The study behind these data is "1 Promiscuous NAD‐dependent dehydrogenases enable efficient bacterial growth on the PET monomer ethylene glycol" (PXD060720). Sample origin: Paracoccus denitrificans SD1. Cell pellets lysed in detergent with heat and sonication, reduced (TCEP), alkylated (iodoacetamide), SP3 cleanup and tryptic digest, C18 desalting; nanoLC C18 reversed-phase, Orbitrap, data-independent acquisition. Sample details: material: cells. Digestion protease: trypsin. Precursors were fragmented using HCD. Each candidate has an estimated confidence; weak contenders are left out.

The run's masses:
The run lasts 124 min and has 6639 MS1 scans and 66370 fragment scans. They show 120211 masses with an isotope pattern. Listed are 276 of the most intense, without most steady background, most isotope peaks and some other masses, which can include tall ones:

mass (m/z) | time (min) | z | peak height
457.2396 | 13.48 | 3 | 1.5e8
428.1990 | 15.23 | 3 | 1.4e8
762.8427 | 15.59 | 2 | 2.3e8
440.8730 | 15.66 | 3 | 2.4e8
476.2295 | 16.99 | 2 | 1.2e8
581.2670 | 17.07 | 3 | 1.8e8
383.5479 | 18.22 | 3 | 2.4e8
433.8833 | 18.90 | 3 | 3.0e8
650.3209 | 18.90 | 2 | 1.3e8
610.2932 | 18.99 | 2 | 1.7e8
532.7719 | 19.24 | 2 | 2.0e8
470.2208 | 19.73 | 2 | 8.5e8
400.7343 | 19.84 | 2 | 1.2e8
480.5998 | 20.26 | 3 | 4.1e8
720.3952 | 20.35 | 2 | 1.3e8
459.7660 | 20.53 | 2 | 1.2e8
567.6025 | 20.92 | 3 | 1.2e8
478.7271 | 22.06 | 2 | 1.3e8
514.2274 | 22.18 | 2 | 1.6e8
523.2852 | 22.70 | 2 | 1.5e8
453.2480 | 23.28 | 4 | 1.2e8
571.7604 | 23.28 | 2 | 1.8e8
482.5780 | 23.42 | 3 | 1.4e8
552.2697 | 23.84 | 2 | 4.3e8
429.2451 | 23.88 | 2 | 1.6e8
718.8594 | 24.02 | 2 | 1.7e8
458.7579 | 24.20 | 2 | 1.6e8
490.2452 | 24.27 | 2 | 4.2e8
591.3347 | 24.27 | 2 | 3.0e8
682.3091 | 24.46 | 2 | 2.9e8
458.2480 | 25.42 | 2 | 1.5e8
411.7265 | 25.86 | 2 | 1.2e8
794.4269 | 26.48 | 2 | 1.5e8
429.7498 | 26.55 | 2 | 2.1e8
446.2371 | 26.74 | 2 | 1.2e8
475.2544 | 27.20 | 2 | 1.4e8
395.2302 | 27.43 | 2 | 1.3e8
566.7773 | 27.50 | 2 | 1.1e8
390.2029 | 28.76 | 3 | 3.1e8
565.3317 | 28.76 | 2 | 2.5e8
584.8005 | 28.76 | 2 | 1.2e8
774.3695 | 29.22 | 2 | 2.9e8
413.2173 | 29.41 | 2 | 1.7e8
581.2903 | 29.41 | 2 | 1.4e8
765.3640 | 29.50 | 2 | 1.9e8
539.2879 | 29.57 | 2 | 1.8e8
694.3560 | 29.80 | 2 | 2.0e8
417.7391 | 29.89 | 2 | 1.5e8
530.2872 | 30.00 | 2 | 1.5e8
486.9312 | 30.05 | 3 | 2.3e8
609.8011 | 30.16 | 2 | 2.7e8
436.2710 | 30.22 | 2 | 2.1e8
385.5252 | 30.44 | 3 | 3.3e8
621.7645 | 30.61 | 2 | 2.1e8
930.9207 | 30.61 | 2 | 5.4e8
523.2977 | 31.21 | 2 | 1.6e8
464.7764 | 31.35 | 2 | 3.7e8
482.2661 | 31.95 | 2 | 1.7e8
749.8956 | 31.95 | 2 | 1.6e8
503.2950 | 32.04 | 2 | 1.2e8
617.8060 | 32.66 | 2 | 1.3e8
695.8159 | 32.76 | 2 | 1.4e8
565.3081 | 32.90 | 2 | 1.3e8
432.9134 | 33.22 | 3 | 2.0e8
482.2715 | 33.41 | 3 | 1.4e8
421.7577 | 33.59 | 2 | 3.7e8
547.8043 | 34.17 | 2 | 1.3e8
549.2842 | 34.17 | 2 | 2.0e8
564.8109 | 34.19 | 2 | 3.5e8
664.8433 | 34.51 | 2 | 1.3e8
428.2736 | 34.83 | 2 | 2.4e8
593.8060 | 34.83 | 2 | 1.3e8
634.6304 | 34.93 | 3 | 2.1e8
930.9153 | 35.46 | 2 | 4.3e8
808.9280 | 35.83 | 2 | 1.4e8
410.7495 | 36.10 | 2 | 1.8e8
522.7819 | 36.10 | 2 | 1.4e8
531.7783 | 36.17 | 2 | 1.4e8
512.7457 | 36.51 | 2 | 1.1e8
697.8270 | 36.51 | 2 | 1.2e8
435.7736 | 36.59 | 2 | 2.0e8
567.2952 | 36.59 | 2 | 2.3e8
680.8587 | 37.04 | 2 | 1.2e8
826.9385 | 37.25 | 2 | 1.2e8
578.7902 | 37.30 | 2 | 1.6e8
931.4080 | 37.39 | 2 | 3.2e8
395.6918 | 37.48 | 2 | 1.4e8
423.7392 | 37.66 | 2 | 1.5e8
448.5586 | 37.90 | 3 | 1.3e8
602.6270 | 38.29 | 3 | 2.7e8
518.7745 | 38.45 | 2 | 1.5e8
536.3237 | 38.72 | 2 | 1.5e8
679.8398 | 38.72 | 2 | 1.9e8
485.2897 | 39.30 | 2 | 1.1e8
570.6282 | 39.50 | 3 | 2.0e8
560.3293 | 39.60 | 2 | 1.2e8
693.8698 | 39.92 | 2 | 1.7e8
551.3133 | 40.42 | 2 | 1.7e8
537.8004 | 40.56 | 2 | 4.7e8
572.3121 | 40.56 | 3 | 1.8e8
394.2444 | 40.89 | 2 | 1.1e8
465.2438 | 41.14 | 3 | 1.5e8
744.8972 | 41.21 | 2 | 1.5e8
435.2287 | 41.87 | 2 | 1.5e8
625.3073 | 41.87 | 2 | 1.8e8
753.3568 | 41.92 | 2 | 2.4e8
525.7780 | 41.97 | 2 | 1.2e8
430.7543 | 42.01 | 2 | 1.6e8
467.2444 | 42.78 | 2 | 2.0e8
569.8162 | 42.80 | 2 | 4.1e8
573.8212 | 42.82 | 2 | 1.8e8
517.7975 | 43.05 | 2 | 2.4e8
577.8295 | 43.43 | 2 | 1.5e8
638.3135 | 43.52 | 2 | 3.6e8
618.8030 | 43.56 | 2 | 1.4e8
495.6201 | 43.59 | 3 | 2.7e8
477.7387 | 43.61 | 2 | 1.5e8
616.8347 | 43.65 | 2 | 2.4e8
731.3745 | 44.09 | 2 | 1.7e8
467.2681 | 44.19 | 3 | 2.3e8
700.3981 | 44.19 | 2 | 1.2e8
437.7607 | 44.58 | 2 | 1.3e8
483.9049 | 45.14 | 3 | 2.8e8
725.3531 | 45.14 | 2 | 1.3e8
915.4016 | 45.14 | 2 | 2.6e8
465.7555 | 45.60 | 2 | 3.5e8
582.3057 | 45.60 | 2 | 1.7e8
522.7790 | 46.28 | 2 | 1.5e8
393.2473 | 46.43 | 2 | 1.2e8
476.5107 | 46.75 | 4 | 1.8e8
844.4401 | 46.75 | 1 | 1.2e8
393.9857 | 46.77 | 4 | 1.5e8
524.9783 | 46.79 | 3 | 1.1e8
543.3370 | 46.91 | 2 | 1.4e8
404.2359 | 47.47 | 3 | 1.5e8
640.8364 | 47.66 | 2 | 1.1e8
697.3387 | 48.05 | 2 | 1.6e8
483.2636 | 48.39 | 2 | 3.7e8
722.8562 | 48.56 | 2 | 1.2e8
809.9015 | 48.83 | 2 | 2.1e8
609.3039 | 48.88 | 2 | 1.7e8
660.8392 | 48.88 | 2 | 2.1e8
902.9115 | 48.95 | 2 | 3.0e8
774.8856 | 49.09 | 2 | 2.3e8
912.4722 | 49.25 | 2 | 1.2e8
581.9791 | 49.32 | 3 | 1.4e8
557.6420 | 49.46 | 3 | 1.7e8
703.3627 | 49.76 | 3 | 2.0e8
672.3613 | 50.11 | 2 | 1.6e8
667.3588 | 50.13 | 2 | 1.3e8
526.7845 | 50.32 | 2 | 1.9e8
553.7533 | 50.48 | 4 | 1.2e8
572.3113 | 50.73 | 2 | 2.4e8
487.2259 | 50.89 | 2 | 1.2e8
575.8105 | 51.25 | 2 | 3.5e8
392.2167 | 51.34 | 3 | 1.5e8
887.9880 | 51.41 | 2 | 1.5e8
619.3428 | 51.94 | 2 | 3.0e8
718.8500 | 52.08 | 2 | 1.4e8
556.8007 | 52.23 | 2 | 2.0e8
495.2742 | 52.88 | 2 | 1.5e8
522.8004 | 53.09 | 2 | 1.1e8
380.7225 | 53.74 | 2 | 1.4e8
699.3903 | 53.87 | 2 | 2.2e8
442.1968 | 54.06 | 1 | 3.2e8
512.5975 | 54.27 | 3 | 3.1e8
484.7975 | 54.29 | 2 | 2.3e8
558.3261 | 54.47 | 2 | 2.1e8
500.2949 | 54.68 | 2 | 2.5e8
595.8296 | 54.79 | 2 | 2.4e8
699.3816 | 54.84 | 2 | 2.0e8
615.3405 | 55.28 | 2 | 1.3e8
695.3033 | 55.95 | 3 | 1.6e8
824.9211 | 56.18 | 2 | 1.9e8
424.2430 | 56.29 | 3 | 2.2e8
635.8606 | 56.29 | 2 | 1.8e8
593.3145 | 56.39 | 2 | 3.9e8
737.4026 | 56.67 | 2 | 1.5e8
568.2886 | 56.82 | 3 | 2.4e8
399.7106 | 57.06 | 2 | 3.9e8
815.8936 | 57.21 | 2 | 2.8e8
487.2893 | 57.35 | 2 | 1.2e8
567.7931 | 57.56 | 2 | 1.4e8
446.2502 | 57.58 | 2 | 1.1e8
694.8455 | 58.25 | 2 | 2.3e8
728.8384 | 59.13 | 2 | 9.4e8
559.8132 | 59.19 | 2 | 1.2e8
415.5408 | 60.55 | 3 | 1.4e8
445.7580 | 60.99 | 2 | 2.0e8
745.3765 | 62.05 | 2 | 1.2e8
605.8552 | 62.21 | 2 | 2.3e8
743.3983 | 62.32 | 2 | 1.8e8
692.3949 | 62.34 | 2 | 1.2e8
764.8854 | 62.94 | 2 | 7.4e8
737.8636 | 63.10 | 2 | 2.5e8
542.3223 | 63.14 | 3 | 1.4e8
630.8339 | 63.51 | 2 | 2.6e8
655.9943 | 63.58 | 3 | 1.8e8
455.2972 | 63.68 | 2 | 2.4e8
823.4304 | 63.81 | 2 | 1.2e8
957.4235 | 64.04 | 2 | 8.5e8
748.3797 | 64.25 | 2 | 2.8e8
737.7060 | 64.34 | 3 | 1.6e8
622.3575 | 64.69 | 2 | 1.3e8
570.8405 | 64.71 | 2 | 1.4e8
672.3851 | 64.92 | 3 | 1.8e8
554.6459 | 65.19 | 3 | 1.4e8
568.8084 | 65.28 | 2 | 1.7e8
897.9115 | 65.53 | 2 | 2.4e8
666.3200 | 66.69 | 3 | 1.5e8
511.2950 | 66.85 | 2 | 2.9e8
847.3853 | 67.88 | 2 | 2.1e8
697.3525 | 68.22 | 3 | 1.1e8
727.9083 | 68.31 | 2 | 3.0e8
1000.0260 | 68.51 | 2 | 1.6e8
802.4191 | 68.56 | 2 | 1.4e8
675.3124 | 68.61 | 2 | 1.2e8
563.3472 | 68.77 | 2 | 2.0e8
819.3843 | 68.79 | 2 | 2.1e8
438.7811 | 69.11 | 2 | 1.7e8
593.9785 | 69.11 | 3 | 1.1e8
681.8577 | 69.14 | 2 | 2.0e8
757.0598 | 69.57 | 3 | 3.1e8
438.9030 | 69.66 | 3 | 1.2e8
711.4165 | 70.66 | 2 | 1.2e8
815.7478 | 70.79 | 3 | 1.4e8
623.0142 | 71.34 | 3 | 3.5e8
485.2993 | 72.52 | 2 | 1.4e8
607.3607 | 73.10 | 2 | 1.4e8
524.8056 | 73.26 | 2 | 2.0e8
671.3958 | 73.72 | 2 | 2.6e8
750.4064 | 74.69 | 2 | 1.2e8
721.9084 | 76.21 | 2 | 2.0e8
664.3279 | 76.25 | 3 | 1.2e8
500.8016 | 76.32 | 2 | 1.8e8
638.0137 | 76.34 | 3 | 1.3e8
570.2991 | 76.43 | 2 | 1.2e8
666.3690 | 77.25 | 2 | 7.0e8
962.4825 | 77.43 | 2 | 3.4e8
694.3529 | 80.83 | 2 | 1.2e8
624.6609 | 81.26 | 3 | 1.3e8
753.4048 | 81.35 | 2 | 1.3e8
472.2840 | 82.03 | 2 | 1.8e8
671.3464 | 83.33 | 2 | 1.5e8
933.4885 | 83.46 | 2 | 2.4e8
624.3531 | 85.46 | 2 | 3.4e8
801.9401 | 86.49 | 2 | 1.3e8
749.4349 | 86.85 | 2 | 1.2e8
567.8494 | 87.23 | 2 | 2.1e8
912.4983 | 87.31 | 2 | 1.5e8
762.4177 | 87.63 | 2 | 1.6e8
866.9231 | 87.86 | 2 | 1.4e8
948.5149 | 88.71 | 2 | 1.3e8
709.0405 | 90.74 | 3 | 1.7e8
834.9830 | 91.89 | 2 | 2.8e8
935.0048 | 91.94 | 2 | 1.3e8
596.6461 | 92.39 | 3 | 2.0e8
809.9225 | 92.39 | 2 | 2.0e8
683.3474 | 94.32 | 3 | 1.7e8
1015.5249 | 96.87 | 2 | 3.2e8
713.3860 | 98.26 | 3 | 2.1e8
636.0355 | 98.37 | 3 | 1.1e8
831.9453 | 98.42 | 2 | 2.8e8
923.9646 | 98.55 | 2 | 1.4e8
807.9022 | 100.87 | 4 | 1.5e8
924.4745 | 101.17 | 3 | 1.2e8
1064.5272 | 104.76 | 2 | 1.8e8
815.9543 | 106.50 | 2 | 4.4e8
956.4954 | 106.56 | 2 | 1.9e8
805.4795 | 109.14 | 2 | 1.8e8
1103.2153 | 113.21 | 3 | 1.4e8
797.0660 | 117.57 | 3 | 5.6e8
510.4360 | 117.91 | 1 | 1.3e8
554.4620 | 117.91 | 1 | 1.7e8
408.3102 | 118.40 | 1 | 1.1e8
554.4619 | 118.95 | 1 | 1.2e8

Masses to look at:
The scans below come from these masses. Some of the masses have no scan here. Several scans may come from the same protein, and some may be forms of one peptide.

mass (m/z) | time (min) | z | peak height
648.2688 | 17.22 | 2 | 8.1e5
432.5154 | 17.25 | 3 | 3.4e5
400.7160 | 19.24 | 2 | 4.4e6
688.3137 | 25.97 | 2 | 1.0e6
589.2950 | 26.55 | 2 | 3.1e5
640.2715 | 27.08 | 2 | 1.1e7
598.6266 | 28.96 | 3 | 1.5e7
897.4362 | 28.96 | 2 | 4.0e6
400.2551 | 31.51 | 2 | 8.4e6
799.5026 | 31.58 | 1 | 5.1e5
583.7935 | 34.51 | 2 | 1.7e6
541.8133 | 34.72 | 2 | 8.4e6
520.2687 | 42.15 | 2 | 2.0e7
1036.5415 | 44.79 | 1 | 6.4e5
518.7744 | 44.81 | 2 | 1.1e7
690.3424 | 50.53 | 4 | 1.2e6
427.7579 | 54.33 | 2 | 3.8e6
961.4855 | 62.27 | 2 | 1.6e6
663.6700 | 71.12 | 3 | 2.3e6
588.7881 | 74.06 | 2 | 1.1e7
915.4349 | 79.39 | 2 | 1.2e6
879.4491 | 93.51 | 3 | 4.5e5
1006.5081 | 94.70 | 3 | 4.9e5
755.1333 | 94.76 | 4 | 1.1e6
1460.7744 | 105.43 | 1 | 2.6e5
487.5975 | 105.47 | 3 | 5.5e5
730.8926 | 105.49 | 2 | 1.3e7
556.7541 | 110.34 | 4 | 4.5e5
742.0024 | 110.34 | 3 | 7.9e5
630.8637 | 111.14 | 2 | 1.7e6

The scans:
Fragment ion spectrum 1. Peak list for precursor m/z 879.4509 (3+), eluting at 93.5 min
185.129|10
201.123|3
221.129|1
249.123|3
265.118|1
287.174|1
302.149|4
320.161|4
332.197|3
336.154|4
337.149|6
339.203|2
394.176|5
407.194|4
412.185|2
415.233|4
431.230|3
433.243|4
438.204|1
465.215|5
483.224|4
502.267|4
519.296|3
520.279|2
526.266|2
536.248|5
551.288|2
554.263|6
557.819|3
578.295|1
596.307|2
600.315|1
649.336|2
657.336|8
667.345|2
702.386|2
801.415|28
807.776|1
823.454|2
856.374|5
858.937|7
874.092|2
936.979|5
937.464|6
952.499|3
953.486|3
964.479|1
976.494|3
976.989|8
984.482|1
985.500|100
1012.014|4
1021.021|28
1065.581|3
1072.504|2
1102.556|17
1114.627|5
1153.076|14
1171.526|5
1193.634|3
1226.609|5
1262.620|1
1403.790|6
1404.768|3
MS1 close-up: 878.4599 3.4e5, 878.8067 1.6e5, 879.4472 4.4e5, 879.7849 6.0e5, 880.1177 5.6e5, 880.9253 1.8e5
Interpretation: IAFTYAPGVN[+0.9840]GSVEDIAGVLSENRR (good)
Protein: Phosphoribosylformylglycinamidine synthase subunit PurQ (purQ, A1B6A2)
Assignments: b2 = 185.129, LS internal = 201.123, FT-CO internal = 221.129, FT internal = 249.123, TY internal = 265.118, AFT-H2O internal = 302.149, AFT internal = 320.161, b3 = 332.197, TYA internal = 336.154, FTY-H2O internal = 394.176, FTY internal = 412.185, b4-H2O = 415.233, b4 = 433.243, AFTY internal = 483.224, y10 2+ = 557.819, b5-H2O = 578.295, b5 = 596.307, b6-H2O = 649.336, b6 = 667.345, y15 2+ = 801.415, y16 2+ = 858.937, y18 2+ = 936.979, y19-H2O 2+ = 976.494, y19-NH3 2+ = 976.989, y19 2+ = 985.500, y20-H2O 2+ = 1012.014, y20 2+ = 1021.021, y21 2+ = 1102.556, y10 = 1114.627, y22 2+ = 1153.076, y23 2+ = 1226.609

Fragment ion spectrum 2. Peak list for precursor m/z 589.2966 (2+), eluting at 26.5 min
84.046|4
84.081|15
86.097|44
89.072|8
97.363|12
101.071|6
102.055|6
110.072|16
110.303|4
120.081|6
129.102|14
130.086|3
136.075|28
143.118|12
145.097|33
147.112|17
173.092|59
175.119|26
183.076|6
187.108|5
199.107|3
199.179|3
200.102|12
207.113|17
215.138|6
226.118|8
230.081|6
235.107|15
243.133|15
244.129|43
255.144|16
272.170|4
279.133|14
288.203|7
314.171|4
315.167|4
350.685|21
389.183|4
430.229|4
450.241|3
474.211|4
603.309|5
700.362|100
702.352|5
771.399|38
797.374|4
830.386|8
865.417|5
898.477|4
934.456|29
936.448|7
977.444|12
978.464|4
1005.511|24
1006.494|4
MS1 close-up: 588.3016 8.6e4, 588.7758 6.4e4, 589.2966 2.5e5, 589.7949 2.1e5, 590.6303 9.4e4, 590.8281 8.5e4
Interpretation: TAAYAPGEEIR (firm)
Protein: Phosphoribosylformylglycinamidine synthase subunit PurQ (purQ, A1B6A2)
Assignments: E-H2O immonium = 84.046, L/I immonium = 86.097, E immonium = 102.055, Y immonium = 136.075, a2 = 145.097, b2 = 173.092, y1 = 175.119, AY-CO internal = 207.113, EI-CO internal = 215.138, b3-H2O = 226.118, AY internal = 235.107, EI internal = 243.133, b3 = 244.129, y2 = 288.203, y6 2+ = 350.685, b4-H2O = 389.183, y5 = 603.309, y6 = 700.362, y7 = 771.399, y8 = 934.456

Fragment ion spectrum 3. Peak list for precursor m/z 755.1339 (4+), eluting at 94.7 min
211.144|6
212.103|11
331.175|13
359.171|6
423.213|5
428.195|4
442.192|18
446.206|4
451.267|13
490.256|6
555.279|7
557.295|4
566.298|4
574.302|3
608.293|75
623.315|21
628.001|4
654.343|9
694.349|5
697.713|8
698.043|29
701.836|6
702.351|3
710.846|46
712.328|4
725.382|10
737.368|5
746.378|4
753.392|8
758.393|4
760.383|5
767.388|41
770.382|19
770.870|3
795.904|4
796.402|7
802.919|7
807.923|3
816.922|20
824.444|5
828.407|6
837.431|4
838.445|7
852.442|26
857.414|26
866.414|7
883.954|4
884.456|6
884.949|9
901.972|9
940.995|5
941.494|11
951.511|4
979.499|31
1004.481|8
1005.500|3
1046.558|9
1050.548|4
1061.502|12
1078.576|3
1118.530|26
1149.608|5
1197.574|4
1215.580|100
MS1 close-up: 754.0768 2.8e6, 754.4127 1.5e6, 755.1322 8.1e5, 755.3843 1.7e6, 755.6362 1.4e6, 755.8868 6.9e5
Interpretation: VWHKDEALPAGTDLVAVPGGFSFGDYLR (firm)
Protein: Phosphoribosylformylglycinamidine synthase subunit PurQ (purQ, A1B6A2)
Assignments: LP internal = 211.144, PGG internal = 212.103, PGGF internal = 359.171, b3 = 423.213, PAGTD internal = 442.192, PGGFS internal = 446.206, y3 = 451.267, b8 2+ = 490.256, PAGTDL internal = 555.279, y4 = 566.298, b10 2+ = 574.302, y11 2+ = 608.293, y5 = 623.315, b13-H2O 2+ = 701.836, b13 2+ = 710.846, b14 2+ = 767.388, y6 = 770.382, b15-H2O 2+ = 807.923, b15 2+ = 816.922, b16 2+ = 852.442, y7 = 857.414, b7 = 866.414, b17 2+ = 901.972, b18-H2O 2+ = 941.494, a8 = 951.511, b8 = 979.499, y8 = 1004.481, y9 = 1061.502, y10 = 1118.530, y11-H2O = 1197.574, y11 = 1215.580

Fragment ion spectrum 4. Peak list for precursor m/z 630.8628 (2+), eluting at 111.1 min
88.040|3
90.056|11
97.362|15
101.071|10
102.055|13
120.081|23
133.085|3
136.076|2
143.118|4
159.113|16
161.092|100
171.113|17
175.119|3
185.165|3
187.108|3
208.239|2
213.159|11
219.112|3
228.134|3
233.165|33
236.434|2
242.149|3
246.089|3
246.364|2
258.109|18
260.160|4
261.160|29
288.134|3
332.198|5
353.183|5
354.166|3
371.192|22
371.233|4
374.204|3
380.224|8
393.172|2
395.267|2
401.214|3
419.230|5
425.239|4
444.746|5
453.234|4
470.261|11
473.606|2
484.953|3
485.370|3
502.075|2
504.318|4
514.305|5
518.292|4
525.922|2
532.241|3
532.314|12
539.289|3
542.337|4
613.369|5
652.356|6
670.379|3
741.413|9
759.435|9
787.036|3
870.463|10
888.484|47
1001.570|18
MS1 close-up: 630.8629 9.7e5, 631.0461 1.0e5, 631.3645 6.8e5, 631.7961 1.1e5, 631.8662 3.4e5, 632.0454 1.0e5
Interpretation: LFASLVQELVAA (firm)
Protein: Phosphoribosylformylglycinamidine synthase subunit PurQ (purQ, A1B6A2)
Assignments: y1 = 90.056, Q immonium = 101.071, E immonium = 102.055, F immonium = 120.081, VA-CO internal = 143.118, y2 = 161.092, VA internal = 171.113, LV-CO internal = 185.165, LV internal = 213.159, FA internal = 219.112, VQ internal = 228.134, a2 = 233.165, y3-H2O = 242.149, QE internal = 258.109, y3 = 260.160, b2 = 261.160, b3 = 332.198, QEL-H2O internal = 353.183, QEL internal = 371.192, b4-H2O = 401.214, b4 = 419.230, LVQE internal = 470.261, a5 = 504.318, b5-H2O = 514.305, b5 = 532.314, b6-H2O = 613.369, b7 = 759.435, b8-H2O = 870.463, b8 = 888.484, b9 = 1001.570

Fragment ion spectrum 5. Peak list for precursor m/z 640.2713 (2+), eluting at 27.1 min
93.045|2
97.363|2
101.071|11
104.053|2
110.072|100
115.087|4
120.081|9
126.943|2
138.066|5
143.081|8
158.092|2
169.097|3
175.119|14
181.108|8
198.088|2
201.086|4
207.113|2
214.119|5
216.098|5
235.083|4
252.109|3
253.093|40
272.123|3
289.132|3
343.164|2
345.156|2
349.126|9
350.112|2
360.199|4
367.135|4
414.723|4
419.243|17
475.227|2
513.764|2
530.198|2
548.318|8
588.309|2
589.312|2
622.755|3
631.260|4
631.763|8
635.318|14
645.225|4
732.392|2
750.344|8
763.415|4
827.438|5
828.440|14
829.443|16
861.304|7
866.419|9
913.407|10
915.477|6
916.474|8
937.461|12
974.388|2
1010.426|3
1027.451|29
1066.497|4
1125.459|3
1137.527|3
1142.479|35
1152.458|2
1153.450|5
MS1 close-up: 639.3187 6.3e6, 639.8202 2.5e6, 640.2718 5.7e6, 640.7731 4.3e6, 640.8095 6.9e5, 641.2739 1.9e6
Interpretation: HDNYDTDLMR (firm)
Protein: Alanine--tRNA ligase (alaS, A1AZL6)
Assignments: M immonium = 104.053, H immonium = 110.072, y1-NH3 = 158.092, y1 = 175.119, b2-H2O = 235.083, b2 = 253.093, y2-NH3 = 289.132, b3-H2O = 349.126, b3-NH3 = 350.112, b3 = 367.135, y3 = 419.243, b4 = 530.198, precursor-NH3 2+ = 631.763, y5 = 635.318, b5 = 645.225, y6 = 750.344, b7 = 861.304, y7 = 913.407, b8 = 974.388, y8-NH3 = 1010.426, y8 = 1027.451, y9-NH3 = 1125.459, y9 = 1142.479
Probable co-eluting peptide: FSQSPAALDQGR (2+), giving y3 = 360.199, y4 = 475.227, y5 = 588.309, y8 = 827.438

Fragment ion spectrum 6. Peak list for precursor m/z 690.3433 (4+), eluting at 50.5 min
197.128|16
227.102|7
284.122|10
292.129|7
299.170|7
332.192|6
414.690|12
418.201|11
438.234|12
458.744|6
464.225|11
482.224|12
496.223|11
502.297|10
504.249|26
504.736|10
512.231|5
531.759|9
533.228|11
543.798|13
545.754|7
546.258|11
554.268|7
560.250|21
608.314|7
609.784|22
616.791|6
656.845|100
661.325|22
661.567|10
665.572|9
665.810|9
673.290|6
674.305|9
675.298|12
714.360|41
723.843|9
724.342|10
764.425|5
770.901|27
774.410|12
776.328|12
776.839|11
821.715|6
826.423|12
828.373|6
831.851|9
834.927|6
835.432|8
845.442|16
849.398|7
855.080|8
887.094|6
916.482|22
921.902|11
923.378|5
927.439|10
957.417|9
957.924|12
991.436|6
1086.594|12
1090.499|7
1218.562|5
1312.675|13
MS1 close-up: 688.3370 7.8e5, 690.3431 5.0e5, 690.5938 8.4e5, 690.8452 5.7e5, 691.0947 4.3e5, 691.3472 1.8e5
Interpretation: VPVAHHDGNYQIDPEGLAALKDQDR (firm)
Protein: Phosphoribosylformylglycinamidine synthase subunit PurQ (purQ, A1B6A2)
Assignments: b2 = 197.128, PE internal = 227.102, PEG internal = 284.122, YQ internal = 292.129, y3 = 418.201, y12 3+ = 438.234, y8 2+ = 458.744, b9 2+ = 464.225, y4 = 533.228, y10 2+ = 543.798, b10 2+ = 545.754, y11 2+ = 608.314, b11 2+ = 609.784, y12 2+ = 656.845, y5 = 661.325, y24 4+ = 665.572, y13 2+ = 714.360, b13 2+ = 723.843, b13 2+ 13C = 724.342, y14 2+ = 770.901, y6 = 774.410, y22 3+ = 821.715, y15-NH3 2+ = 826.423, b15-NH3 2+ = 828.373, y15 2+ = 834.927, y15 2+ 13C = 835.432, y7 = 845.442, y24 3+ = 887.094, y8 = 916.482, b9 = 927.439, y10 = 1086.594, b10 = 1090.499, b11 = 1218.562, y12 = 1312.675

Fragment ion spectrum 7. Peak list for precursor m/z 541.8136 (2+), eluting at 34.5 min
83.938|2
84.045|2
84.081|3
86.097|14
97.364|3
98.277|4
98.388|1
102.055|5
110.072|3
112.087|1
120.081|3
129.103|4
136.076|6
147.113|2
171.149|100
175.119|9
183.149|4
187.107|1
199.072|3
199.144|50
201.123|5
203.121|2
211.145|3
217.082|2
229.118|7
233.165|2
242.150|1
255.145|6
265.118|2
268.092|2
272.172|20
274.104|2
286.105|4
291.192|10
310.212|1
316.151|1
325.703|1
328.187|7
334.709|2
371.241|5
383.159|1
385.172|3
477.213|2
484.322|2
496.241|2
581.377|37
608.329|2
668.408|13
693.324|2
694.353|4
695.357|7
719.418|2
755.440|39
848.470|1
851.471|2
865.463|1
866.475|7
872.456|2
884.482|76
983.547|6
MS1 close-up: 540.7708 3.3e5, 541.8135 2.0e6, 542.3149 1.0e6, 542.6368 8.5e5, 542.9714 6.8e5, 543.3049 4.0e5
Interpretation: VVESSPLVPR (firm)
Protein: Alanine--tRNA ligase (alaS, A1AZL6)
Assignments: E-H2O immonium = 84.045, L/I immonium = 86.097, E immonium = 102.055, R-NH3 immonium = 112.087, a2 = 171.149, y1 = 175.119, PL-CO internal = 183.149, ES-H2O internal = 199.072, b2 = 199.144, VE-CO internal = 201.123, PL internal = 211.145, ES internal = 217.082, VE internal = 229.118, y2-NH3 = 255.145, y2 = 272.172, y5 2+ = 291.192, PLV internal = 310.212, VES internal = 316.151, y6-H2O 2+ = 325.703, b3 = 328.187, y6 2+ = 334.709, y3 = 371.241, y4 = 484.322, y5 = 581.377, y6 = 668.408, y7 = 755.440, y8-H2O = 866.475, y8 = 884.482, y9 = 983.547

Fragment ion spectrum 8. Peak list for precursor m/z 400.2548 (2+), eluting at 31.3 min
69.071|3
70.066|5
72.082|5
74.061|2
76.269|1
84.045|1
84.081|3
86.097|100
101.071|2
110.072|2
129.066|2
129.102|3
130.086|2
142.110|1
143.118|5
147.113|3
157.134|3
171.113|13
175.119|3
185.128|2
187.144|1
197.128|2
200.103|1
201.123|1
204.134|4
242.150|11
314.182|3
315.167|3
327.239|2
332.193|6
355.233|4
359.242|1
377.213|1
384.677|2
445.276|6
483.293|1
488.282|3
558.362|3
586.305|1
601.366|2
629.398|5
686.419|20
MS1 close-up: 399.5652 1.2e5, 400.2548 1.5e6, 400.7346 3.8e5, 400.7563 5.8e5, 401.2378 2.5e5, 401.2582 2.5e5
Interpretation: IGALLQGK (firm)
Protein: Alanine--tRNA ligase (alaS, A1AZL6)
Assignments: Q-NH3 immonium = 84.045, K-NH3 immonium = 84.081, L/I immonium = 86.097, Q immonium = 101.071, GA internal = 129.066, y1-H2O = 129.102, y1-NH3 = 130.086, a2 = 143.118, y1 = 147.113, AL-CO internal = 157.134, b2 = 171.113, AL internal = 185.128, y2 = 204.134, b3 = 242.150, y3-H2O = 314.182, y3-NH3 = 315.167, a4 = 327.239, y3 = 332.193, b4 = 355.233, y4 = 445.276, y5 = 558.362, y6 = 629.398, y7 = 686.419

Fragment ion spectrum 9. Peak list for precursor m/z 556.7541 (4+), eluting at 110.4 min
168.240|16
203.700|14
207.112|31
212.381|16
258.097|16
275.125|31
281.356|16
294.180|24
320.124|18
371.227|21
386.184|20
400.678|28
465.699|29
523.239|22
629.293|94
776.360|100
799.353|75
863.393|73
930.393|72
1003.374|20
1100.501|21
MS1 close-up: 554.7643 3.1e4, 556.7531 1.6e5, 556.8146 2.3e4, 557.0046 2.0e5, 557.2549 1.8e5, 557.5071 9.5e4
Interpretation: HHTFFEMLGNFSFGDYFK (firm)
Protein: Alanine--tRNA ligase (alaS, A1AZL6)
Assignments: b2 = 275.125, y2 = 294.180, FGD internal = 320.124, HTF internal = 386.184, b7 2+ = 465.699, b4 = 523.239, y5 = 629.293, y6 = 776.360, b6 = 799.353, y7 = 863.393, b7 = 930.393, b9 = 1100.501

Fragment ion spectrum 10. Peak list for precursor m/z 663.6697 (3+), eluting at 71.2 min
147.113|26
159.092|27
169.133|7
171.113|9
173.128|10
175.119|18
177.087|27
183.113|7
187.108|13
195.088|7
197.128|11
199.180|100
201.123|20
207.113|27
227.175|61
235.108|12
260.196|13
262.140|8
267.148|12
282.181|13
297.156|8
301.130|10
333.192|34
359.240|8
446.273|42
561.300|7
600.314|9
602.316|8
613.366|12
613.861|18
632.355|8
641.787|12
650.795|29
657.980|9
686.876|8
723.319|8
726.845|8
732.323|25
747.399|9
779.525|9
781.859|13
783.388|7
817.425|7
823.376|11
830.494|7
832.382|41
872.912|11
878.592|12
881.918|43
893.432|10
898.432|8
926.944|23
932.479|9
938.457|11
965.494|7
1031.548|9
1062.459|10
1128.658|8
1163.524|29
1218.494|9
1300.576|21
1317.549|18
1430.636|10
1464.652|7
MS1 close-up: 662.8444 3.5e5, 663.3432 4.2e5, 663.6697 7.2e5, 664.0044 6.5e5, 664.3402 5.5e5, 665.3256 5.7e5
Interpretation: LLVTVYHTDDEAADIWK (tentative) / LLVTVYHTDDEAADLWK (tentative)
Protein: Alanine--tRNA ligase (alaS, A1AZL6)
Assignments, taking the likeliest candidate: y1 = 147.113, W immonium = 159.092, VT-CO internal = 173.128, VT-H2O internal = 183.113, a2 = 199.180, VT internal = 201.123, b2 = 227.175, YH internal = 301.130, y2 = 333.192, y3 = 446.273, y4 = 561.300, y11-H2O 2+ = 641.787, y11 2+ = 650.795, y12-H2O 2+ = 723.319, y12 2+ = 732.323, y13 2+ = 781.859, y14-H2O 2+ = 823.376, y14 2+ = 832.382, y15-H2O 2+ = 872.912, y15 2+ = 881.918, y16 2+ = 938.457, y9 = 1062.459, y10 = 1163.524, y11 = 1300.576

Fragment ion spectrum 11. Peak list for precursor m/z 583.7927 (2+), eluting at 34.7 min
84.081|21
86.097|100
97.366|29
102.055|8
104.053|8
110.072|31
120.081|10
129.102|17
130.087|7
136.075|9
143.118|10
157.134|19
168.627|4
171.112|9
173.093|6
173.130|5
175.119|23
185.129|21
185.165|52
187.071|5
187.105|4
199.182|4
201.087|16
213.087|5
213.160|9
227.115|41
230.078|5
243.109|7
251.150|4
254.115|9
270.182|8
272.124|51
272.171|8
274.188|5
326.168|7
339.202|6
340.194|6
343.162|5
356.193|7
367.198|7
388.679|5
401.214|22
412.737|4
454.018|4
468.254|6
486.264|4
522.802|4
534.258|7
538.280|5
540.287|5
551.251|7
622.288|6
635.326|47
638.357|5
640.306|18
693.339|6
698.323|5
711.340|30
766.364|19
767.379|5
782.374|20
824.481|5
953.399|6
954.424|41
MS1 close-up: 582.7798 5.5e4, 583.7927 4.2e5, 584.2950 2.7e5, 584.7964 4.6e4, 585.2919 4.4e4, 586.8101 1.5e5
Interpretation: VLGMMPHPER (firm)
Protein: Phosphoribosylformylglycinamidine synthase subunit PurQ (purQ, A1B6A2)
Assignments: L/I immonium = 86.097, E immonium = 102.055, M immonium = 104.053, H immonium = 110.072, LG-CO internal = 143.118, LG internal = 171.112, y1 = 175.119, a2 = 185.165, b2 = 213.160, b3 = 270.182, b4 = 401.214, y9 2+ = 534.258, y4 = 538.280, y5 = 635.326, b7 = 766.364, y8 = 954.424

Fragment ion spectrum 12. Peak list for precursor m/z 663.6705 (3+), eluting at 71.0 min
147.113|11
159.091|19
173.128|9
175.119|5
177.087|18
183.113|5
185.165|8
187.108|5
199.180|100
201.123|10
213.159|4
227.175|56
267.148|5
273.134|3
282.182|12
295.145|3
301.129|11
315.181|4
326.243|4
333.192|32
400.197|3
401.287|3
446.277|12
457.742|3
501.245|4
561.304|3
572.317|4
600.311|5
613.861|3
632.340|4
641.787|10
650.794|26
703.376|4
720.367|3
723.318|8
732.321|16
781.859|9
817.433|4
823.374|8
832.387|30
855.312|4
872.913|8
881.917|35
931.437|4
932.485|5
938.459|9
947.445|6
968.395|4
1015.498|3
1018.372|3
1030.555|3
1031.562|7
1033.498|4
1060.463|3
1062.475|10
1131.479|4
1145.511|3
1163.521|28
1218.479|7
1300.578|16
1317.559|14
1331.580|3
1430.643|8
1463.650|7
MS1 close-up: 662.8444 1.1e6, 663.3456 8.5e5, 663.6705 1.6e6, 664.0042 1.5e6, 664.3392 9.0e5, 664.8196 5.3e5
Interpretation: LLVTVYHTDDEAADIWK (tentative) / LLVTVYHTDDEAADLWK (tentative)
Protein: Alanine--tRNA ligase (alaS, A1AZL6)
Assignments, taking the likeliest candidate: y1 = 147.113, W immonium = 159.091, VT-CO internal = 173.128, VT-H2O internal = 183.113, LV-CO internal = 185.165, a2 = 199.180, VT internal = 201.123, LV internal = 213.159, b2 = 227.175, YH-CO internal = 273.134, YH internal = 301.129, y2-H2O = 315.181, b3 = 326.243, y2 = 333.192, VYH internal = 400.197, y3 = 446.277, TVYH internal = 501.245, y4 = 561.304, y5 = 632.340, y11-H2O 2+ = 641.787, y11 2+ = 650.794, y6 = 703.376, y12-H2O 2+ = 723.318, y12 2+ = 732.321, y13 2+ = 781.859, y14-H2O 2+ = 823.374, y14 2+ = 832.387, y15-H2O 2+ = 872.913, y15 2+ = 881.917, y16 2+ = 938.459, y8 = 947.445, y9 = 1062.475, y10-H2O = 1145.511, y10 = 1163.521, y11 = 1300.578, y12 = 1463.650

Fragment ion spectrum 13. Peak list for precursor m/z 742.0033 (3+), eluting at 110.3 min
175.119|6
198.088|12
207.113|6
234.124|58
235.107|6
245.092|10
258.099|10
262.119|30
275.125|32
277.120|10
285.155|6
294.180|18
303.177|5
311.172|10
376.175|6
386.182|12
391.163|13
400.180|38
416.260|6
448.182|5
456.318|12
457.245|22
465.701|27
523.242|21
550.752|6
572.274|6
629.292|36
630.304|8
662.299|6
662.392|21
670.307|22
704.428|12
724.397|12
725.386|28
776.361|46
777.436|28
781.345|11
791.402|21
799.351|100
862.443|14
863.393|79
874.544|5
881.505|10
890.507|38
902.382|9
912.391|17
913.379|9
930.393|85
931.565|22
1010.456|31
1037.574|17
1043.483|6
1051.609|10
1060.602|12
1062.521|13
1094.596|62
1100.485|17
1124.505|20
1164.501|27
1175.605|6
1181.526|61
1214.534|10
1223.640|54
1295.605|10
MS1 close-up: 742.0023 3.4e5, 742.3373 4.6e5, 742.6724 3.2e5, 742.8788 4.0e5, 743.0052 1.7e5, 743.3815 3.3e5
The same neutral mass as scan 9, in a different charge state and at about the same time. Shared peaks include that scan's b6, b7, b7 2+, b9, y2, y5, y6 and y7.
Interpretation: HHTFFEMLGNFSFGDYFK (firm)
Protein: Alanine--tRNA ligase (alaS, A1AZL6)
Assignments: FS-CO internal = 207.113, FS internal = 235.107, b2 = 275.125, FE internal = 277.120, LGN internal = 285.155, y2 = 294.180, b3 = 376.175, HTF internal = 386.182, b6 2+ = 400.180, y3 = 457.245, b7 2+ = 465.701, b4 = 523.242, b9 2+ = 550.752, y4 = 572.274, y5 = 629.292, b5 = 670.307, y6 = 776.361, b6-H2O = 781.345, b6 = 799.351, y7 = 863.393, b7-H2O = 912.391, b7 = 930.393, y8 = 1010.456, b8 = 1043.483, b9 = 1100.485, y9 = 1124.505, y10-NH3 = 1164.501, y10 = 1181.526, b10 = 1214.534
Probable co-eluting peptide: NFEGFLDFVLQR (2+), giving y1 = 175.119, b2 = 262.119, y2 = 303.177, b3 = 391.163, y3 = 416.260, b4 = 448.182, y7 = 890.507, y8 = 1037.574, y9 = 1094.596, y10 = 1223.640

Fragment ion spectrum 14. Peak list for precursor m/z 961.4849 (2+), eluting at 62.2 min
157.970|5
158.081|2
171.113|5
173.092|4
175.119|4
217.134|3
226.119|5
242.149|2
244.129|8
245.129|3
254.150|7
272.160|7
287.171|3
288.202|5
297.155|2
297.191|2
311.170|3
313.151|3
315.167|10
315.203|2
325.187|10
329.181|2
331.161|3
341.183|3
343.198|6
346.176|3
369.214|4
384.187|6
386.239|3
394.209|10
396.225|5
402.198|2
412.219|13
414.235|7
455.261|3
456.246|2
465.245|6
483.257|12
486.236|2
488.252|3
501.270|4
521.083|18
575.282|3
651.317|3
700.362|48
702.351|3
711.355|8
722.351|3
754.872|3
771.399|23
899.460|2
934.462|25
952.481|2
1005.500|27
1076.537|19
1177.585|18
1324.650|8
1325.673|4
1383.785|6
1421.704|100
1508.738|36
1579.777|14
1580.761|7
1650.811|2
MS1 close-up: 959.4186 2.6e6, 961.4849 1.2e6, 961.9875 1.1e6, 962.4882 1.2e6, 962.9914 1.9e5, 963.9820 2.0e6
Relative to scan 2, the neutral mass is about 744.38 Da heavier. The peaks in common include scan 2's y1, y2, y6, y7 and y8.
Interpretation: VATAASPFTAAYAPGEEIR (firm)
Protein: Phosphoribosylformylglycinamidine synthase subunit PurQ (purQ, A1B6A2)
Assignments: b2 = 171.113, AT internal = 173.092, y1 = 175.119, PF-CO internal = 217.134, APG internal = 226.119, ATA internal = 244.129, PF internal = 245.129, b3-H2O = 254.150, b3 = 272.160, y2 = 288.202, ATAA internal = 315.167, a4 = 315.203, b4-H2O = 325.187, TAAS internal = 331.161, b4 = 343.198, PFT internal = 346.176, a5 = 386.239, b5-H2O = 396.225, b5 = 414.235, b6-H2O = 483.257, PFTAA internal = 488.252, b6 = 501.270, PFTAAY internal = 651.317, y6 = 700.362, y13-H2O 2+ = 702.351, y13 2+ = 711.355, y14 2+ = 754.872, y7 = 771.399, b10-H2O = 899.460, y8 = 934.462, precursor-H2O 2+ = 952.481, y9 = 1005.500, y10 = 1076.537, y11 = 1177.585, y12 = 1324.650, y13 = 1421.704, y14 = 1508.738, y15 = 1579.777, y16 = 1650.811

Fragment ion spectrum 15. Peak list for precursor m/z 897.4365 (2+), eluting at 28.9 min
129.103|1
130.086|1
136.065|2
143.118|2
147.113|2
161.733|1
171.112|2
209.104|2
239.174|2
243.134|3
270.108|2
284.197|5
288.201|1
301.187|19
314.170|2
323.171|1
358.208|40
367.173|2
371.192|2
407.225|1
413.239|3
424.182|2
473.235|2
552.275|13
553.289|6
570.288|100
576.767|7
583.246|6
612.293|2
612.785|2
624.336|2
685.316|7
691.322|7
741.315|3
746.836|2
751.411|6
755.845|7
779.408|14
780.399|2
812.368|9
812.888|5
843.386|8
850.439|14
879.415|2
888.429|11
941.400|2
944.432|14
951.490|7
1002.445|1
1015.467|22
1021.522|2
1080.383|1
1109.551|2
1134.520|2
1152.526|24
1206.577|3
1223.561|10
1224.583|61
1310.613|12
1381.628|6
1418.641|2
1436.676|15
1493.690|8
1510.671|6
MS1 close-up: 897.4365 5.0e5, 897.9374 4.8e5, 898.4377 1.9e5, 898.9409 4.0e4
Interpretation: GLIEASAHATSADPDGPGK (firm)
Protein: Alanine--tRNA ligase (alaS, A1AZL6)
Assignments: y1-H2O = 129.103, y1-NH3 = 130.086, a2 = 143.118, y1 = 147.113, b2 = 171.112, AH internal = 209.104, IE internal = 243.134, PDG internal = 270.108, b3 = 284.197, y3 = 301.187, IEA internal = 314.170, y4 = 358.208, ASAH internal = 367.173, b4 = 413.239, PDGPG internal = 424.182, y5 = 473.235, y6-H2O = 552.275, y6 = 570.288, y12 2+ = 576.767, y13 2+ = 612.293, b7-H2O = 624.336, y7 = 685.316, y15 2+ = 691.322, y16-H2O 2+ = 746.836, a8 = 751.411, y16 2+ = 755.845, b8 = 779.408, y9 = 843.386, b9 = 850.439, precursor-H2O 2+ = 888.429, y10 = 944.432, b10 = 951.490, y11 = 1015.467, b12 = 1109.551, y12-H2O = 1134.520, y12 = 1152.526, b13-H2O = 1206.577, y13 = 1223.561, b13 = 1224.583, y15 = 1381.628, b15-H2O = 1418.641, b15 = 1436.676, b16 = 1493.690, y16 = 1510.671

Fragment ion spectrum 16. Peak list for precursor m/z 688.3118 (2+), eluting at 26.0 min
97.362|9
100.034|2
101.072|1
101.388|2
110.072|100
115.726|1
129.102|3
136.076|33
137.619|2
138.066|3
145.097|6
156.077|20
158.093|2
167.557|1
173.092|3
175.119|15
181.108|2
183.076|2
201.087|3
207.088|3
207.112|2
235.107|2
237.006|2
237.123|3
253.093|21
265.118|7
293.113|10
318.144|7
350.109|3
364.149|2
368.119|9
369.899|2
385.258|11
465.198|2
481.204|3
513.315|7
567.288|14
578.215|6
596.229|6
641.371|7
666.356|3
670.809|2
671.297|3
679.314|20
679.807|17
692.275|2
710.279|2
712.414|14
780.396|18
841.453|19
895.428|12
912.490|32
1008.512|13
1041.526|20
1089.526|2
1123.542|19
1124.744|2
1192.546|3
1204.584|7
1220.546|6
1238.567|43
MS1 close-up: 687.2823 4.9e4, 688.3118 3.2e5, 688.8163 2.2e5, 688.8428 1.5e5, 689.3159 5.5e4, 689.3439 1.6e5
Interpretation: HN[+0.9840]DLDNVGYTAR (firm)
Protein: Alanine--tRNA ligase (alaS, A1AZL6)
Assignments: H immonium = 110.072, Y immonium = 136.076, TA-CO internal = 145.097, y1-NH3 = 158.093, TA internal = 173.092, y1 = 175.119, YT-CO internal = 237.123, b2 = 253.093, YT internal = 265.118, b3-H2O = 350.109, b3 = 368.119, b4 = 481.204, y5 = 567.288, b5-H2O = 578.215, b5 = 596.229, y6 = 666.356, precursor-H2O 2+ = 679.314, precursor-NH3 2+ = 679.807, b6 = 710.279, y7 = 780.396, y8 = 895.428, y9 = 1008.512, y10 = 1123.542, y11-H2O = 1220.546, y11 = 1238.567

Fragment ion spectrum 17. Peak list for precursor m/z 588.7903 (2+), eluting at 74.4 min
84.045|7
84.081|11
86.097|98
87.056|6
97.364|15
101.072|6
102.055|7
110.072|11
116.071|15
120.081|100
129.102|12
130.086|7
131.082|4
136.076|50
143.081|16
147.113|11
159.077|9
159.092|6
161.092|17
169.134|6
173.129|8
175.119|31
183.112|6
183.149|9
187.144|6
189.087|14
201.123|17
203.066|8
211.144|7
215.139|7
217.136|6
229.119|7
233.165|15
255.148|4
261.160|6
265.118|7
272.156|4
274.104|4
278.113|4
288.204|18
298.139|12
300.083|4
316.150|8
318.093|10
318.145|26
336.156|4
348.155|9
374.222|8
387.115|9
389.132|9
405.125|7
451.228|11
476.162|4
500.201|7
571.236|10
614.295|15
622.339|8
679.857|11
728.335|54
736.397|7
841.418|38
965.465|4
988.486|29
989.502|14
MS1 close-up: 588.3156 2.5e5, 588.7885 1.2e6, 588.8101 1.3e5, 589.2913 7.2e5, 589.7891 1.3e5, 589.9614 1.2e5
Interpretation: STFLNYFER (firm)
Protein: Alanine--tRNA ligase (alaS, A1AZL6)
Assignments: E-H2O immonium = 84.045, L/I immonium = 86.097, N immonium = 87.056, E immonium = 102.055, F immonium = 120.081, Y immonium = 136.076, a2 = 161.092, y1 = 175.119, b2 = 189.087, FL-CO internal = 233.165, FL internal = 261.160, NY internal = 278.113, b3-H2O = 318.145, b3 = 336.156, y3 = 451.228, y4 = 614.295, y5 = 728.335, y6 = 841.418, y7 = 988.486

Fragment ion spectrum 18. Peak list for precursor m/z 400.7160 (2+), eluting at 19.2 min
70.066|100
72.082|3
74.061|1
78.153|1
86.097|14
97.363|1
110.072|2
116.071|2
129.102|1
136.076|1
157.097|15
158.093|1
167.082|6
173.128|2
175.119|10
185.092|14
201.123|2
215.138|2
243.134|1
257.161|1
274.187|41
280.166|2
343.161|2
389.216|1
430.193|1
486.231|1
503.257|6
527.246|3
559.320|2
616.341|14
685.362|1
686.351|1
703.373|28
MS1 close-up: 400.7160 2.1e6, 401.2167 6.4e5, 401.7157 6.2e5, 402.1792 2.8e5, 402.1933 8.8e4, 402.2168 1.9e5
Interpretation: PSLNDVR (firm)
Protein: Alanine--tRNA ligase (alaS, A1AZL6)
Assignments: P immonium = 70.066, V immonium = 72.082, L/I immonium = 86.097, a2 = 157.097, y1-NH3 = 158.093, b2-H2O = 167.082, SL-CO internal = 173.128, y1 = 175.119, b2 = 185.092, SL internal = 201.123, y2-NH3 = 257.161, y2 = 274.187, b3-H2O = 280.166, LND internal = 343.161, y3 = 389.216, SLND internal = 430.193, y4-NH3 = 486.231, y4 = 503.257, b5 = 527.246, y5 = 616.341, y6-H2O = 685.362, y6-NH3 = 686.351, y6 = 703.373

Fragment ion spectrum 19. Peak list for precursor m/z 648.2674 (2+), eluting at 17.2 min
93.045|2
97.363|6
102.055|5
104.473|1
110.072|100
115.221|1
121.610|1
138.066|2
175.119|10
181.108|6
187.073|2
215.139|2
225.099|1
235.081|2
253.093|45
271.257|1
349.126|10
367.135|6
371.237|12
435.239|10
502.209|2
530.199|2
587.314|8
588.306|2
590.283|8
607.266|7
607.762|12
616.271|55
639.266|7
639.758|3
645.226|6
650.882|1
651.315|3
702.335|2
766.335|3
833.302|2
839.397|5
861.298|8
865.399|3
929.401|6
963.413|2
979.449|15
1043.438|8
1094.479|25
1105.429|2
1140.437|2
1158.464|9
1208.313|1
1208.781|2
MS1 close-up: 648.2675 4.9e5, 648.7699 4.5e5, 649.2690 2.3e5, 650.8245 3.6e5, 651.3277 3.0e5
Compared with scan 5, the neutral mass is about 15.99 Da heavier. Shared peaks include scan 5's b2, b3, b4, b5, b7 and y1. Shifted by that mass: scan 5's y3 to 435.239, y5 to 651.315, y6 to 766.335, y7 to 929.401, y8 to 1043.438.
Interpretation: HDNYDTDLM[+15.9949]R (firm)
Protein: Alanine--tRNA ligase (alaS, A1AZL6)
Assignments: H immonium = 110.072, y1 = 175.119, a2 = 225.099, b2-H2O = 235.081, b2 = 253.093, b3-H2O = 349.126, b3 = 367.135, y3-CH4SO = 371.237, y3 = 435.239, b4 = 530.199, y5-CH4SO = 587.314, precursor-CH4SO 2+ = 616.271, precursor-H2O 2+ = 639.266, precursor-NH3 2+ = 639.758, b5 = 645.226, y5 = 651.315, y6 = 766.335, a7 = 833.302, b7 = 861.298, y7-CH4SO = 865.399, y7 = 929.401, y8-CH4SO = 979.449, y8 = 1043.438, y9-CH4SO = 1094.479, y9 = 1158.464

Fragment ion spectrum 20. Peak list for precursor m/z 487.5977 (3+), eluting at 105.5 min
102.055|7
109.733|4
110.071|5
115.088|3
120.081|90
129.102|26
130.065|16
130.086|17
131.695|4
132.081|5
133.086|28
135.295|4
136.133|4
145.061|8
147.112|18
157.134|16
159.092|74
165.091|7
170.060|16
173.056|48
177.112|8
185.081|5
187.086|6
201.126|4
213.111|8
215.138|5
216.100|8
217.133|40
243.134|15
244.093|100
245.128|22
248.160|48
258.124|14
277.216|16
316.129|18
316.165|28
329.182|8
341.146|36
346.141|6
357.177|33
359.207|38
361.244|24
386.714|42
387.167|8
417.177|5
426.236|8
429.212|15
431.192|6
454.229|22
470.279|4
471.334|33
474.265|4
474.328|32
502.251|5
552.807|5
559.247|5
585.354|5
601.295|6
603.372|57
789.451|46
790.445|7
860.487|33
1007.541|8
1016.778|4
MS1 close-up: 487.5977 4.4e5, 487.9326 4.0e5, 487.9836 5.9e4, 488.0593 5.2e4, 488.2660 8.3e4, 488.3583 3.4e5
Interpretation: DGAIPFAWELLTK (firm)
Protein: Alanine--tRNA ligase (alaS, A1AZL6)
Assignments: E immonium = 102.055, F immonium = 120.081, y1-H2O = 129.102, y1-NH3 = 130.086, a2 = 145.061, y1 = 147.112, W immonium = 159.092, b2 = 173.056, LT internal = 215.138, a3 = 216.100, PF-CO internal = 217.133, EL internal = 243.134, b3 = 244.093, PF internal = 245.128, y2 = 248.160, AW internal = 258.124, WE internal = 316.129, PFA internal = 316.165, a4 = 329.182, b4 = 357.177, y3 = 361.244, y6-NH3 2+ = 386.714, AWE internal = 387.167, a5 = 426.236, WEL internal = 429.212, b5 = 454.229, y4 = 474.328, y9 2+ = 552.807, b6 = 601.295, y5 = 603.372, y6 = 789.451, y7 = 860.487

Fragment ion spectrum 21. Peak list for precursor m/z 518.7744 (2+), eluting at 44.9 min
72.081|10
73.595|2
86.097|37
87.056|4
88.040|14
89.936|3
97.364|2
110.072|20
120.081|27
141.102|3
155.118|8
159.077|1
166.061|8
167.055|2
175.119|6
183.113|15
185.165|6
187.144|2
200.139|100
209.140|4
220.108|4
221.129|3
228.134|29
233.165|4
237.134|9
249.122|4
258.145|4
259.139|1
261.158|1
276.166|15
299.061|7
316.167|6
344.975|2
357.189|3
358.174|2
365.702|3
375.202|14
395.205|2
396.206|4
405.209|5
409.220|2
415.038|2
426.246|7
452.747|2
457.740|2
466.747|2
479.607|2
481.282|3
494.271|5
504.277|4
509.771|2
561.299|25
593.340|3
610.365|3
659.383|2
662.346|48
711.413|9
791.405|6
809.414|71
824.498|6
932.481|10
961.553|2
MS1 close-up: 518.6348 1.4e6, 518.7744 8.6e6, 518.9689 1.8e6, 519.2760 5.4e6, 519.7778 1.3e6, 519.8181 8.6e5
Interpretation: NLFTGVETR (firm)
Protein: Alanine--tRNA ligase (alaS, A1AZL6)
Assignments: V immonium = 72.081, L/I immonium = 86.097, a1 = 87.056, F immonium = 120.081, TG internal = 159.077, y1 = 175.119, a2 = 200.139, FT-CO internal = 221.129, b2 = 228.134, LF-CO internal = 233.165, FT internal = 249.122, TGV internal = 258.145, y2-NH3 = 259.139, LF internal = 261.158, y2 = 276.166, b3-H2O = 357.189, b3-NH3 = 358.174, b3 = 375.202, y7-H2O 2+ = 396.206, y3 = 405.209, y8-H2O 2+ = 452.747, y4 = 504.277, precursor-H2O 2+ = 509.771, y5 = 561.299, y6 = 662.346, y7-H2O = 791.405, y7 = 809.414

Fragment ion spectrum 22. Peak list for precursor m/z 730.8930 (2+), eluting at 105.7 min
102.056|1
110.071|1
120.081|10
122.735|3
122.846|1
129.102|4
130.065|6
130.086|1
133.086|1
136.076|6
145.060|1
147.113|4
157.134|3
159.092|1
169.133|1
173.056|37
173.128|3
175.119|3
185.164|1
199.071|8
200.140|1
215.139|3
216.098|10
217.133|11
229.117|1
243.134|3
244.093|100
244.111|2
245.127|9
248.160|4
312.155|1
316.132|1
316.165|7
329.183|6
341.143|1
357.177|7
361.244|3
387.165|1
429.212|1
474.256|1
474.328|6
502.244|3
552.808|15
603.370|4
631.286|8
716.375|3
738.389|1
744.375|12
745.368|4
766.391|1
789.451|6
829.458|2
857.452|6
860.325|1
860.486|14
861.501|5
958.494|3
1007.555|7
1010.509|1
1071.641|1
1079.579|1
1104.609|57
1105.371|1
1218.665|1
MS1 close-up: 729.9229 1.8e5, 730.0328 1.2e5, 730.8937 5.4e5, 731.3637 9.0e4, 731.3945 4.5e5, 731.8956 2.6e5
Same neutral mass as scan 20, in a different charge state and at about the same time. The peaks in common include scan 20's y1, y2, y3, y4, y5, y6, y7 and y9 2+.
Interpretation: DGAIPFAWELLTK (firm)
Protein: Alanine--tRNA ligase (alaS, A1AZL6)
Assignments: E immonium = 102.056, F immonium = 120.081, y1-H2O = 129.102, y1-NH3 = 130.086, a2 = 145.060, y1 = 147.113, W immonium = 159.092, b2 = 173.056, LT internal = 215.139, a3 = 216.098, PF-CO internal = 217.133, EL internal = 243.134, b3 = 244.093, PF internal = 245.127, y2 = 248.160, WE internal = 316.132, PFA internal = 316.165, a4 = 329.183, b4 = 357.177, y3 = 361.244, AWE internal = 387.165, WEL internal = 429.212, y4 = 474.328, PFAW internal = 502.244, y9 2+ = 552.808, y5 = 603.370, PFAWE internal = 631.286, PFAWEL internal = 744.375, y6 = 789.451, y7 = 860.486, y8 = 1007.555, y9 = 1104.609

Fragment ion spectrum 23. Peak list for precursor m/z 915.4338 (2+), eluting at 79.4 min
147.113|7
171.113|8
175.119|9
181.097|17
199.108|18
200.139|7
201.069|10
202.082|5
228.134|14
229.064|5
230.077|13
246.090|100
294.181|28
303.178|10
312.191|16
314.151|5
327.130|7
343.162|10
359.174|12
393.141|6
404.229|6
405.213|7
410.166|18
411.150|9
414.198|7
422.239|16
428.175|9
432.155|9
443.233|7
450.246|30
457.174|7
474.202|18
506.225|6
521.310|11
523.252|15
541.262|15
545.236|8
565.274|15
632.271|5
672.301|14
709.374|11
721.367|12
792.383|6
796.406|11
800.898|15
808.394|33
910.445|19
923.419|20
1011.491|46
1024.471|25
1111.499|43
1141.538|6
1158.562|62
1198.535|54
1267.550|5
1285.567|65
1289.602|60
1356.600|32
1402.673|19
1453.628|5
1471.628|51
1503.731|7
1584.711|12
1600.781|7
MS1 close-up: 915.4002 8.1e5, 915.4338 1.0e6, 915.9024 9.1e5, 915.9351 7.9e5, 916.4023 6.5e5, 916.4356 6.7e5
Interpretation: NDPTLMFTNSGMVQFK (firm)
Protein: Alanine--tRNA ligase (alaS, A1AZL6)
Assignments: y1 = 147.113, a2 = 202.082, b2 = 230.077, y2 = 294.181, PTL internal = 312.191, b3 = 327.130, y3-H2O = 404.229, y3-NH3 = 405.213, b4-H2O = 410.166, b4-NH3 = 411.150, y3 = 422.239, b4 = 428.175, PTLM internal = 443.233, y4 = 521.310, b5-H2O = 523.252, b5 = 541.262, b6 = 672.301, y6 = 709.374, y14-NH3 2+ = 792.383, y7 = 796.406, y14 2+ = 800.898, y8 = 910.445, y9 = 1011.491, y10-NH3 = 1141.538, y10 = 1158.562, y11 = 1289.602, y12 = 1402.673, y13 = 1503.731, y14 = 1600.781
Probable co-eluting peptide: MNIDASSSTDSGVDFGAR (2+), giving y1 = 175.119, b2 = 246.090, y3 = 303.178, b3 = 359.174, y4 = 450.246, b4 = 474.202, b5 = 545.236, y5 = 565.274, b6 = 632.271, y7 = 721.367, y8 = 808.394, y9 = 923.419, y10 = 1024.471, y11 = 1111.499, y12 = 1198.535, y13 = 1285.567, y14 = 1356.600, y15 = 1471.628, y16 = 1584.711

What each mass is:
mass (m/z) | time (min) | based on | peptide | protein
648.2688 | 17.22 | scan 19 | HDNYDTDLM[+15.9949]R | alaS
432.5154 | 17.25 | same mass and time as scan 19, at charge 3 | HDNYDTDLM[+15.9949]R | alaS
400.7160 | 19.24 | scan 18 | PSLNDVR | alaS
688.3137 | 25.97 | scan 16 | HN[+0.9840]DLDNVGYTAR | alaS
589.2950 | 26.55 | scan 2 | TAAYAPGEEIR | purQ
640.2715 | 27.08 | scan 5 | HDNYDTDLMR | alaS
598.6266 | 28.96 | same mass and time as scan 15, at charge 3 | GLIEASAHATSADPDGPGK | alaS
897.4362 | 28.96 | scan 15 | GLIEASAHATSADPDGPGK | alaS
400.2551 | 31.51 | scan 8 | IGALLQGK | alaS
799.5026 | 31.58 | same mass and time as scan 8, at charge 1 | IGALLQGK | alaS
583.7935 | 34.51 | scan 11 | VLGMMPHPER | purQ
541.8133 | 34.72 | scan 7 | VVESSPLVPR | alaS
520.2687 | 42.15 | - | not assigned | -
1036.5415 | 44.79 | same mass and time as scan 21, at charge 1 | NLFTGVETR | alaS
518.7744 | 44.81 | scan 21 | NLFTGVETR | alaS
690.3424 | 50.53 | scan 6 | VPVAHHDGNYQIDPEGLAALKDQDR | purQ
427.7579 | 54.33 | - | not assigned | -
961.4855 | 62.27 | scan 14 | VATAASPFTAAYAPGEEIR | purQ
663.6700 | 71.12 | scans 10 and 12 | LLVTVYHTDDEAADIWK (I or L uncertain) | alaS
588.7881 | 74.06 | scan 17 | STFLNYFER | alaS
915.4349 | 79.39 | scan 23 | NDPTLMFTNSGMVQFK | alaS
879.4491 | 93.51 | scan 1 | IAFTYAPGVN[+0.9840]GSVEDIAGVLSENRR | purQ
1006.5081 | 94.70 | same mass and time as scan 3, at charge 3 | VWHKDEALPAGTDLVAVPGGFSFGDYLR | purQ
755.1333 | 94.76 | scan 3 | VWHKDEALPAGTDLVAVPGGFSFGDYLR | purQ
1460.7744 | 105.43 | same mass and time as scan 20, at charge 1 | DGAIPFAWELLTK | alaS
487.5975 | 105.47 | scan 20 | DGAIPFAWELLTK | alaS
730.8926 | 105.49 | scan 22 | DGAIPFAWELLTK | alaS
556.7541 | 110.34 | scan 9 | HHTFFEMLGNFSFGDYFK | alaS
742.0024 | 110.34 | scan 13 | HHTFFEMLGNFSFGDYFK | alaS
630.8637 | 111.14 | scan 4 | LFASLVQELVAA | purQ

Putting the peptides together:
- Scans 1, 2, 3, 4, 6, 11 and 14: 7 peptides of Phosphoribosylformylglycinamidine synthase subunit PurQ (purQ, A1B6A2). These scans cover residues 31-58, 119-197 and 211-222 of its 222 residues.
- Scans 5, 7, 8, 9, 10, 12, 13, 15, 16, 17, 18, 19, 20, 21, 22 and 23: 12 peptides of Alanine--tRNA ligase (alaS, A1AZL6). These scans cover residues 2-17, 22-56, 74-116, 125-141 and 234-270 of its 885 residues.